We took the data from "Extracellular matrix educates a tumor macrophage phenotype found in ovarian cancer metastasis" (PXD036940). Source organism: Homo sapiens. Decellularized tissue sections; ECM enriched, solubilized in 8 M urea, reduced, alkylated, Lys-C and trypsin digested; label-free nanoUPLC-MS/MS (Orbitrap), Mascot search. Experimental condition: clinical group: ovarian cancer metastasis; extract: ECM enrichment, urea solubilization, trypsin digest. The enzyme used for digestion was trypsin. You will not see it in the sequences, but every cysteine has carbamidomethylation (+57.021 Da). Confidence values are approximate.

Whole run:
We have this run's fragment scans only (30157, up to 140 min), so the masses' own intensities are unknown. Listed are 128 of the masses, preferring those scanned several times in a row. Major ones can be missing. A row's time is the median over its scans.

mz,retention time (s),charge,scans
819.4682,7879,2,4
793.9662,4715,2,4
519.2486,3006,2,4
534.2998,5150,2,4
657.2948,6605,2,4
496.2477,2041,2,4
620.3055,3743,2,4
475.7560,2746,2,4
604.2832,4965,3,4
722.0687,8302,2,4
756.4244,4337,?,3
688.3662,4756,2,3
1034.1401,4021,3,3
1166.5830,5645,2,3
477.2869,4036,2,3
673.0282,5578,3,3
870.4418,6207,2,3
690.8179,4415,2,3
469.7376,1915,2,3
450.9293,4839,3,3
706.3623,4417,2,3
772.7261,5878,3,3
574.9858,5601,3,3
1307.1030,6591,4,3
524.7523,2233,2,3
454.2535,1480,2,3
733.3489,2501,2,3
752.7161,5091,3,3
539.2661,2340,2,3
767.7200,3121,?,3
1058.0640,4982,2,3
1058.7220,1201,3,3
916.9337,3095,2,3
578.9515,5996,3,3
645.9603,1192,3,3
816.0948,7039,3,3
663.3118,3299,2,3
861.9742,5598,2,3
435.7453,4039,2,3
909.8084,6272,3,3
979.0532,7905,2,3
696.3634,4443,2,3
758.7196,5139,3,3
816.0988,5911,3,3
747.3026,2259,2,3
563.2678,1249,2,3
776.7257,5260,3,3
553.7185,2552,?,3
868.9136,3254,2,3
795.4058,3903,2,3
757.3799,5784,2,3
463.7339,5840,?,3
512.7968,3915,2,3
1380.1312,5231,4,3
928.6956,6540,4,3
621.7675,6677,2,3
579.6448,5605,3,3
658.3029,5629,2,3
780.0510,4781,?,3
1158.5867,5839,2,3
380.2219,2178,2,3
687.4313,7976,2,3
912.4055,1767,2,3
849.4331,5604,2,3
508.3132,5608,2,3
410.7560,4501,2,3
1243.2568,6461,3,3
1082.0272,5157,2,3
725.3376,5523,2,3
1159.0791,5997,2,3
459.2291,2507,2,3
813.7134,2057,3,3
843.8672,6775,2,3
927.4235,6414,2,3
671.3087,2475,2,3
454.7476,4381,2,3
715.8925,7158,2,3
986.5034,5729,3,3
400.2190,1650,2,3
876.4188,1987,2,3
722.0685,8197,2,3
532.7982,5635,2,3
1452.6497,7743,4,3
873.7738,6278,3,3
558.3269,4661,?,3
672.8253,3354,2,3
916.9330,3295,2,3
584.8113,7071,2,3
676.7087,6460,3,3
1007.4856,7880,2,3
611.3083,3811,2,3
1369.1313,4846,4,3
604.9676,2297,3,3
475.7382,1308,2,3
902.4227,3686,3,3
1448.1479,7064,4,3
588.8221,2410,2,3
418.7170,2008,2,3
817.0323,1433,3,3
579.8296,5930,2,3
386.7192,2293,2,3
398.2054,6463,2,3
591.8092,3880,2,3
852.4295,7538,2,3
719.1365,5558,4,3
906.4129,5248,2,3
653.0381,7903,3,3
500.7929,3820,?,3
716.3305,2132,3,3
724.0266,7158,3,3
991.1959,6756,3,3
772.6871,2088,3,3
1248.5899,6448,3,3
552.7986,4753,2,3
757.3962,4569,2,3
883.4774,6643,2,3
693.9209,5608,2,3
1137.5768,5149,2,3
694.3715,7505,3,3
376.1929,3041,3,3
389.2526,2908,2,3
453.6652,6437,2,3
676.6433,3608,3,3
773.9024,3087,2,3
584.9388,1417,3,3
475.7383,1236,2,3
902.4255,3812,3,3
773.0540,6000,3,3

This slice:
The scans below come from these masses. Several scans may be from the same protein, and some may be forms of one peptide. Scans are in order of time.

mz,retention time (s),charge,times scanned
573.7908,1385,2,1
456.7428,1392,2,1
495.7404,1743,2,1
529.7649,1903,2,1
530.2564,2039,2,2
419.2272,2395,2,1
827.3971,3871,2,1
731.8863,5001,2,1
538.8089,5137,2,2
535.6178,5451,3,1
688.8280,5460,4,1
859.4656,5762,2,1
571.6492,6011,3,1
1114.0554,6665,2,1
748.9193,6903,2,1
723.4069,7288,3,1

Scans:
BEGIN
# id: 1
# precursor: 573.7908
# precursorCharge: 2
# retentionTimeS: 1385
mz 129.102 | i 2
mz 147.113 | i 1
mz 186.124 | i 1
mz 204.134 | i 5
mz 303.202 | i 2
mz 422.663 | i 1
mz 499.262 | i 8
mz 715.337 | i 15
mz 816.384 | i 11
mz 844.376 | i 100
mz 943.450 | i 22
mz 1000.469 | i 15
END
Possible peptides: {"RNIDSEEVGK": 0.99}
From: Collagen alpha-3(VI) chain (COL6A3, P12111)
Peak labels:
844.376 b7
943.450 b8
1000.469 b9
715.337 b6
816.384 a7
499.262 b4
204.134 y2
303.202 y3
129.102 y1-H2O
147.113 y1
186.124 y2-H2O

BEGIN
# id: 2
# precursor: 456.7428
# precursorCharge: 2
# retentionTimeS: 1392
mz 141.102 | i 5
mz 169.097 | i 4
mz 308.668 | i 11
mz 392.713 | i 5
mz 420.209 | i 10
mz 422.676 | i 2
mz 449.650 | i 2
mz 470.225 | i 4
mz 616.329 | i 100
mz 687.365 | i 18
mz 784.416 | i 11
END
Possible peptides: {"GAPAPVSGEK": 0.90}
From: Collagen alpha-3(VI) chain (COL6A3, P12111)
Peak labels:
616.329 y6
687.365 y7
784.416 y8
308.668 y6^2
420.209 y4
392.713 y8^2
141.102 internal AP-CO
470.225 internal PVSGE
169.097 internal AP

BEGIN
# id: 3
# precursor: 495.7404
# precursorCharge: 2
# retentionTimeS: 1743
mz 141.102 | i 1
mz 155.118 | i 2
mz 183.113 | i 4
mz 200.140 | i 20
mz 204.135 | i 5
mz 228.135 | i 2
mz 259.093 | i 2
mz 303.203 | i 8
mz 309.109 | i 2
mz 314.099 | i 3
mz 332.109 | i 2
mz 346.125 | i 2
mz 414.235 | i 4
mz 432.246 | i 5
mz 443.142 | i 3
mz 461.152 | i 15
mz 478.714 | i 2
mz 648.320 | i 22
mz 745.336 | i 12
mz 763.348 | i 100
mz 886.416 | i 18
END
Possible peptides: {"NIDSEEVGK": 0.99}
From: Collagen alpha-3(VI) chain (COL6A3, P12111)
Peak labels:
763.348 y7
648.320 y6
200.140 a2
461.152 internal DSEE
745.336 y7-H2O
303.203 y3
432.246 y4
204.135 y2
414.235 y4-H2O
314.099 internal DSE-H2O
228.135 b2
332.109 internal DSE
346.125 internal SEE
259.093 internal EE

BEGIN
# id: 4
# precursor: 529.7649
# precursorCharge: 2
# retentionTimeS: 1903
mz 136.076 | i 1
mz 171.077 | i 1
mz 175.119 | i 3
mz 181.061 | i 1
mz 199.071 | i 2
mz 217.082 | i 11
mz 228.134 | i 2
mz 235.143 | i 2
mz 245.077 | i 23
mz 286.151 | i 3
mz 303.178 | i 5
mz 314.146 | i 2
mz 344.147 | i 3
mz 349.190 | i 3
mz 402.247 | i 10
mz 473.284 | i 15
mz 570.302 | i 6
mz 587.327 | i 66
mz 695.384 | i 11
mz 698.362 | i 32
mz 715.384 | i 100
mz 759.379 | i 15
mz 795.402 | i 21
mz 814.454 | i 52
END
Possible peptides: {"DEVQNAVQR": 0.99}
From: Collagen alpha-3(VI) chain (COL6A3, P12111)
Peak labels:
715.384 y6
587.327 y5
814.454 y7
698.362 y6-NH3
245.077 b2
473.284 y4
217.082 a2
402.247 y3
570.302 y5-NH3
303.178 y2
175.119 y1
286.151 y2-NH3
344.147 b3
228.134 internal VQ
314.146 internal QNA

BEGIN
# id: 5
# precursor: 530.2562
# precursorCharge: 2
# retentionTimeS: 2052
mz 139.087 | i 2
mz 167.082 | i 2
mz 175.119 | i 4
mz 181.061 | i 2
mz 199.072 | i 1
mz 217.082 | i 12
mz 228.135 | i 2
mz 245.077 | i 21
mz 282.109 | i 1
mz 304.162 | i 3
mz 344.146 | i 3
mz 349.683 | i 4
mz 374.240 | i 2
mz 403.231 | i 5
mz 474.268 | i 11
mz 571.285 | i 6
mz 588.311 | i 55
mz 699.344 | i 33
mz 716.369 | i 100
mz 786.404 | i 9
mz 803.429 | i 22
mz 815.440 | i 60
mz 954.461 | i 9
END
Compared with scan 4, this peptide measures about 0.98 Da heavier. Shared peaks include that scan's b2, b3 and y1. Shifted by that mass: scan 4's y2 to 304.162, y3 to 403.231, y4 to 474.268, y5 to 588.311, y6 to 716.369.
Possible peptides: {"DEVQNAVQ(+0.98)R": 0.99}
From: Collagen alpha-3(VI) chain (COL6A3, P12111)
Peak labels:
716.369 y6
815.440 y7
588.311 y5
699.344 y6-NH3
245.077 b2
217.082 a2
474.268 y4
571.285 y5-NH3
403.231 y3
175.119 y1
304.162 y2
344.146 b3
228.135 internal VQ

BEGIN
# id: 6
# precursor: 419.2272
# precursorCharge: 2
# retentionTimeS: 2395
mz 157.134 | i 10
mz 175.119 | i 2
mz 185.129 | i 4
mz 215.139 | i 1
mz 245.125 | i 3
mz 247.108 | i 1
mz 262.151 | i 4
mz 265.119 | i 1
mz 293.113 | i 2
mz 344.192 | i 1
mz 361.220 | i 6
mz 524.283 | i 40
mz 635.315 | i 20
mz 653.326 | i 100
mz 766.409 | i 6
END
Possible peptides: {"ALEYVSR": 0.99}
From: Collagen alpha-3(VI) chain (COL6A3, P12111)
Peak labels:
653.326 y5
524.283 y4
635.315 y5-H2O
157.134 a2
361.220 y3
766.409 y6
185.129 b2
262.151 y2
245.125 y2-NH3
293.113 internal EY
175.119 y1
344.192 y3-NH3
265.119 internal EY-CO

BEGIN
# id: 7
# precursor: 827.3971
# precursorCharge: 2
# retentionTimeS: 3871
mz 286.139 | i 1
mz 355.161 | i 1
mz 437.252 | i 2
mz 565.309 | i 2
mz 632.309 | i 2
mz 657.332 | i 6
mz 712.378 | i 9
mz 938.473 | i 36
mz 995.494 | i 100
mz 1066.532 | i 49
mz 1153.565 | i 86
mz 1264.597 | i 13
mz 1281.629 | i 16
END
Possible peptides: {"IDGSQSAGPEFQYVR": 0.99}
From: Collagen alpha-3(VI) chain (COL6A3, P12111)
Peak labels:
995.494 y8
1153.565 y10
1066.532 y9
938.473 y7
1281.629 y11
1264.597 y11-NH3
712.378 y5
565.309 y4
437.252 y3
632.309 y11-H2O^2
355.161 b4-H2O
286.139 b3

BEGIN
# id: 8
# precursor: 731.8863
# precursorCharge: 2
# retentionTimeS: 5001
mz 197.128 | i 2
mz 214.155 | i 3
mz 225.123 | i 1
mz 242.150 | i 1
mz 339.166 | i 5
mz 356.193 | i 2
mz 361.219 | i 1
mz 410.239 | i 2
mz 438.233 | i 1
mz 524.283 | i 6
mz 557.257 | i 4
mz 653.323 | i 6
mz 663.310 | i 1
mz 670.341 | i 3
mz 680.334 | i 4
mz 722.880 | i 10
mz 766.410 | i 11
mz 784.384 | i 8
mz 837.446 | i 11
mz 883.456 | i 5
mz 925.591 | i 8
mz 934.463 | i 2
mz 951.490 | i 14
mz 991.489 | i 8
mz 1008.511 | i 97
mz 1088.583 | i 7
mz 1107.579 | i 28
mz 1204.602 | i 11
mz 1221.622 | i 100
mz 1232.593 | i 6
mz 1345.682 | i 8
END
Relative to scan 6, this peptide measures about 625.32 Da heavier. Recurring here: that scan's y3, y4, y5 and y6.
Possible peptides: {"QINVGNALEYVSR": 0.99}
From: Collagen alpha-3(VI) chain (COL6A3, P12111)
Peak labels:
1221.622 y11
1008.511 y9
1107.579 y10
951.490 y8
837.446 y7
766.410 y6
1204.602 y11-NH3
722.880 precursor-H2O^2
991.489 y9-NH3
653.323 y5
524.283 y4
339.166 b3-NH3
680.334 b7-NH3
214.155 a2
934.463 y8-NH3
356.193 b3
438.233 b4-NH3
225.123 b2-NH3
361.219 y3
242.150 b2

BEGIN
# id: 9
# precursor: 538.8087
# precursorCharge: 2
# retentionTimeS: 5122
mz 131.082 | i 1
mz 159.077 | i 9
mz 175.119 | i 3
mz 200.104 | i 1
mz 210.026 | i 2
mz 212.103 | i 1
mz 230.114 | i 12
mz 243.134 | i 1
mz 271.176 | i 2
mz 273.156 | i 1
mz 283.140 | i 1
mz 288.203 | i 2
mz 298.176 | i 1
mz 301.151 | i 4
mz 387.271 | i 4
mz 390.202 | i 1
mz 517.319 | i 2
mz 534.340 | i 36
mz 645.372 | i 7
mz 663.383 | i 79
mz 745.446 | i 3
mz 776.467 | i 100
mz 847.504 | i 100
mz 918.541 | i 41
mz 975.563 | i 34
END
Possible peptides: {"TGAALEFVLR": 0.99}
From: Collagen alpha-3(VI) chain (COL6A3, P12111)
Peak labels:
847.504 y7
776.467 y6
663.383 y5
918.541 y8
534.340 y4
975.563 y9
230.114 b3
159.077 b2
645.372 y5-H2O
301.151 b4
387.271 y3
175.119 y1
271.176 y2-NH3
517.319 y4-NH3
288.203 y2
390.202 internal LEF
273.156 a4
283.140 b4-H2O
212.103 b3-H2O
200.104 internal GAA
243.134 internal LE
131.082 a2

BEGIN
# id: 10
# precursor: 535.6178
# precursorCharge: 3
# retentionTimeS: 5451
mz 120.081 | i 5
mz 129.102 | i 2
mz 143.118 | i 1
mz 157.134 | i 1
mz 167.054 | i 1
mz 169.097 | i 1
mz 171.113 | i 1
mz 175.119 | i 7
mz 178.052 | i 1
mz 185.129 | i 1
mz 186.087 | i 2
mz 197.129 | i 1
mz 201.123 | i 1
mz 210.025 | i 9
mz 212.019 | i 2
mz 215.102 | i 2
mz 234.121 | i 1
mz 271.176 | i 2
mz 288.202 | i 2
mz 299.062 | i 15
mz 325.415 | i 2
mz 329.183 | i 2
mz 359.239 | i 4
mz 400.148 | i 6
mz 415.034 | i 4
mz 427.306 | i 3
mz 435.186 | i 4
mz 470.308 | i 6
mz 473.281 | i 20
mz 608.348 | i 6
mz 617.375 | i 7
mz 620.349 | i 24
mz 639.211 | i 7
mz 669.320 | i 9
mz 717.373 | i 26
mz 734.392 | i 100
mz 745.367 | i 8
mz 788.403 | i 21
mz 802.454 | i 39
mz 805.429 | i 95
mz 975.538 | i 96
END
Possible peptides: {"VDGSSALGLANFNAIR": 0.99}
From: Collagen alpha-3(VI) chain (COL6A3, P12111)
Peak labels:
734.392 y6
975.538 y9
805.429 y7
620.349 y5
788.403 y7-NH3
473.281 y4
669.320 b8-H2O
175.119 y1
120.081 F immonium
359.239 y3
329.183 internal SALG
288.202 y2
186.087 internal AN
215.102 b2
271.176 y2-NH3
185.129 internal AL
171.113 internal LG
143.118 internal LG-CO
157.134 internal AL-CO

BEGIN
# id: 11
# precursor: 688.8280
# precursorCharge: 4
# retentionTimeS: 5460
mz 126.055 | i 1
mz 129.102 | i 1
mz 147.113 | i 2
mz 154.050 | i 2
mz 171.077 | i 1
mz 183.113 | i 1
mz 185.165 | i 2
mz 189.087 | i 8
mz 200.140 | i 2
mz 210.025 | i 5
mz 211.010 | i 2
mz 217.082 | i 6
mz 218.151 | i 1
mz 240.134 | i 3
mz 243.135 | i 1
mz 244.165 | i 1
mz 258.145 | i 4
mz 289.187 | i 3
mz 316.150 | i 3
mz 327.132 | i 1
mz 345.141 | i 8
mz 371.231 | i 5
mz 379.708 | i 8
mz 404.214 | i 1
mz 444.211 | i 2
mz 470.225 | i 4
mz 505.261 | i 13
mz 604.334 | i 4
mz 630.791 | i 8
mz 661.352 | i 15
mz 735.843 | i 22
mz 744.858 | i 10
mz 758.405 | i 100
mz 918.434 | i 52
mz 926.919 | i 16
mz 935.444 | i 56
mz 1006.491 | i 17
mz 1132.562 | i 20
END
Possible peptides: {"SEQVLETLHDAMHETLCPGVTDAAK": 0.99}
From: Collagen alpha-3(VI) chain (COL6A3, P12111)
Peak labels:
758.405 y8
918.434 y9
1132.562 y11
926.919 y17^2
661.352 y7
505.261 y5
189.087 a2
345.141 b3
379.708 y8^2
217.082 b2
470.225 internal PGVTD
604.334 y6
258.145 internal GVT
240.134 internal GVT-H2O
289.187 y3
316.150 internal VTD
200.140 y2-H2O
444.211 b4
147.113 y1
404.214 y4
218.151 y2
129.102 y1-H2O
327.132 b3-H2O
243.135 internal LE

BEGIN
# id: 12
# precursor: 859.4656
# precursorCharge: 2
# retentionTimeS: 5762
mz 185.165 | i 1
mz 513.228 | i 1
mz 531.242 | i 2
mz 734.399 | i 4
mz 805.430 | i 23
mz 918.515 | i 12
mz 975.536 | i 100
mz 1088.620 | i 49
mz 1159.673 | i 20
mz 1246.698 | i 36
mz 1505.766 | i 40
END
Compared with scan 10, this peptide measures about 113.09 Da heavier. The peaks in common include scan 10's y6, y7 and y9.
Possible peptides: {"LVDGSSALGLANFNAIR": 0.99}
From: Collagen alpha-3(VI) chain (COL6A3, P12111)
Peak labels:
975.536 y9
1088.620 y10
1505.766 y15
1246.698 y12
805.430 y7
1159.673 y11
918.515 y8
734.399 y6
185.165 a2

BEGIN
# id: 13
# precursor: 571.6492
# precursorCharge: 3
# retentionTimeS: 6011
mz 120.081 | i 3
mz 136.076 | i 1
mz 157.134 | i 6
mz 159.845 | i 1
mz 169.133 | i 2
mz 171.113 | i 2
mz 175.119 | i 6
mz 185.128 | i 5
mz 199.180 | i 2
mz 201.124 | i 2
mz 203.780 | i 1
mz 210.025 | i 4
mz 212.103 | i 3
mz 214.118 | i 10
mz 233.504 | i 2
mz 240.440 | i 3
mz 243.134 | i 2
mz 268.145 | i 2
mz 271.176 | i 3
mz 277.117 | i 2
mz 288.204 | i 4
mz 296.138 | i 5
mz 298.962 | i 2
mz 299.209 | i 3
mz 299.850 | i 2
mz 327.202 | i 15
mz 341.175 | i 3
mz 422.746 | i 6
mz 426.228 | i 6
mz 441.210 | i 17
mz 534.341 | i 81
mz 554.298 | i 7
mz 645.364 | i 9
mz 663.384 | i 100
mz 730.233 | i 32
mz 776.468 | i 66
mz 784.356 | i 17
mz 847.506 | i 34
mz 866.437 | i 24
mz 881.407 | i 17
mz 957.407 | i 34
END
Against scan 9, this peptide measures about 636.32 Da heavier. The peaks in common include scan 9's y1, y2, y4, y5, y6 and y7. Moved by the same mass: that scan's b3 to 866.437 (b10 here).
Possible peptides: {"LGGPTPNTGAALEFVLR": 0.99}
From: Collagen alpha-3(VI) chain (COL6A3, P12111)
Peak labels:
663.384 y5
534.341 y4
776.468 y6
847.506 y7
866.437 b10
441.210 internal PNTGA
175.119 y1
157.134 internal AL-CO
185.128 internal AL
288.204 y2
120.081 F immonium
212.103 internal PN
271.176 y2-NH3
277.117 internal EF
243.134 internal LE
171.113 b2

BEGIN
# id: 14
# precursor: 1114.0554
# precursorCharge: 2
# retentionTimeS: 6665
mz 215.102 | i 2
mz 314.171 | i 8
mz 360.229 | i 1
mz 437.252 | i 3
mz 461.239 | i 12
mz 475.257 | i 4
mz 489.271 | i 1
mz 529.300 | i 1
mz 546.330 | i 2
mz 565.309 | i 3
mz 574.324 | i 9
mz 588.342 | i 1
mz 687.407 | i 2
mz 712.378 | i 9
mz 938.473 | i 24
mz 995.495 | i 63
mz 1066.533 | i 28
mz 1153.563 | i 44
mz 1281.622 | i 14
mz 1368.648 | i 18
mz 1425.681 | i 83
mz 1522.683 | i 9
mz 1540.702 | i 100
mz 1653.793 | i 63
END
Relative to scan 7, this peptide measures about 573.32 Da heavier. Recurring here: scan 7's y3, y4, y5, y7, y8, y9, y10 and y11.
Possible peptides: {"DVVFLIDGSQSAGPEFQYVR": 0.99}
From: Collagen alpha-3(VI) chain (COL6A3, P12111)
Peak labels:
1540.702 y14
1425.681 y13
995.495 y8
1653.793 y15
1153.563 y10
1066.533 y9
938.473 y7
1368.648 y12
1281.622 y11
461.239 b4
712.378 y5
574.324 b5
1522.683 y14-H2O
314.171 b3
437.252 y3
565.309 y4
215.102 b2
546.330 a5
687.407 b6
489.271 internal FLID
360.229 internal VFL

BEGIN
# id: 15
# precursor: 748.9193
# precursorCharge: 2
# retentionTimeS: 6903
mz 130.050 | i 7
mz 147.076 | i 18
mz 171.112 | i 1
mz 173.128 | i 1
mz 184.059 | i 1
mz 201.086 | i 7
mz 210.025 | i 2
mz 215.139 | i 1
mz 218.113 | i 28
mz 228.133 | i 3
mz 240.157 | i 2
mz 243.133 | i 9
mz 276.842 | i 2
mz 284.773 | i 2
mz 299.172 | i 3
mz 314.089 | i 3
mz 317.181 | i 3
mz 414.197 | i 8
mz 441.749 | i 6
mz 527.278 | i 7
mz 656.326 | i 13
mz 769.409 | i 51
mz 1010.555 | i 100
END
Possible peptides: {"LEIGQDLIQVAVAQ": 0.99}
From: Collagen alpha-3(VI) chain (COL6A3, P12111)
Peak labels:
1010.555 b9
769.409 b7
218.113 y2
147.076 y1
656.326 b6
243.133 b2
414.197 internal IGQD
130.050 y1-NH3
201.086 y2-NH3
317.181 y3
299.172 y3-H2O
228.133 internal QV
171.112 internal IG
215.139 a2

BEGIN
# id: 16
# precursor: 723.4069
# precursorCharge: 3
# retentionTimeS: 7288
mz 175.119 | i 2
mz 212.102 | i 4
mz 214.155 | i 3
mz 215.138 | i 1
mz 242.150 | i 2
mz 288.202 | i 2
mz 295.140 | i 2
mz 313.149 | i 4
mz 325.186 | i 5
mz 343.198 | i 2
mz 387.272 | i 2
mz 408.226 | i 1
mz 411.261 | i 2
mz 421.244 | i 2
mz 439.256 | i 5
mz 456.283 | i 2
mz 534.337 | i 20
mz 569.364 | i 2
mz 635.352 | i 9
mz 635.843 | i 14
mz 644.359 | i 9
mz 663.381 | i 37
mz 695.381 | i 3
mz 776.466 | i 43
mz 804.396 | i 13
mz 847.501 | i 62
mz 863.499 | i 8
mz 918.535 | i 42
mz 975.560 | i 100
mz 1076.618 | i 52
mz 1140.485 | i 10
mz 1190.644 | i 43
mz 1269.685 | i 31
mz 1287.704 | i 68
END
Against scan 13, the neutral mass is about 455.27 Da heavier. Recurring here: scan 13's y1, y2, y4, y5, y6 and y7.
Possible peptides: {"QLTLLGGPTPNTGAALEFVLR": 0.99}
From: Collagen alpha-3(VI) chain (COL6A3, P12111)
Peak labels:
975.560 y9
1287.704 y12
847.501 y7
1076.618 y10
776.466 y6
1190.644 y11
918.535 y8
663.381 y5
1269.685 y12-H2O
534.337 y4
635.843 y12-NH3^2
635.352 y12-H2O^2
644.359 y12^2
863.499 b9-H2O
439.256 b4-NH3
325.186 b3-H2O
212.102 internal PN
313.149 internal TPN
214.155 a2
295.140 internal TPN-H2O
242.150 b2
343.198 b3
456.283 b4
387.272 y3
288.202 y2
175.119 y1
569.364 b5
215.138 internal LT

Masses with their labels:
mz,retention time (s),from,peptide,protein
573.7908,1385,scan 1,RNIDSEEVGK,COL6A3
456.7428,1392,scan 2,GAPAPVSGEK,COL6A3
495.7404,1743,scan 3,NIDSEEVGK,COL6A3
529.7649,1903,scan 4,DEVQNAVQR,COL6A3
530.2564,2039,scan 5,DEVQNAVQ(+0.98)R,COL6A3
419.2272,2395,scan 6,ALEYVSR,COL6A3
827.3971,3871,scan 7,IDGSQSAGPEFQYVR,COL6A3
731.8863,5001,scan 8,QINVGNALEYVSR,COL6A3
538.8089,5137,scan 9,TGAALEFVLR,COL6A3
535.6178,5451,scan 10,VDGSSALGLANFNAIR,COL6A3
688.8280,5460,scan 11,SEQVLETLHDAMHETLCPGVTDAAK,COL6A3
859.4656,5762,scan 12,LVDGSSALGLANFNAIR,COL6A3
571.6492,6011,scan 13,LGGPTPNTGAALEFVLR,COL6A3
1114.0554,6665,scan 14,DVVFLIDGSQSAGPEFQYVR,COL6A3
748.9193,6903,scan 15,LEIGQDLIQVAVAQ,COL6A3
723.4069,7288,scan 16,QLTLLGGPTPNTGAALEFVLR,COL6A3

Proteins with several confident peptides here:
- Scans 1, 2, 3, 4, 5, 6, 7, 8, 9, 10, 11, 12, 13, 14, 15 and 16: 15 peptides of Collagen alpha-3(VI) chain (COL6A3, P12111). These scans cover residues 449-465, 475-488, 1019-1028, 1097-1117, 1233-1252, 1293-1301, 1309-1321, 1779-1788 and 1809-1833 of its 3177 residues.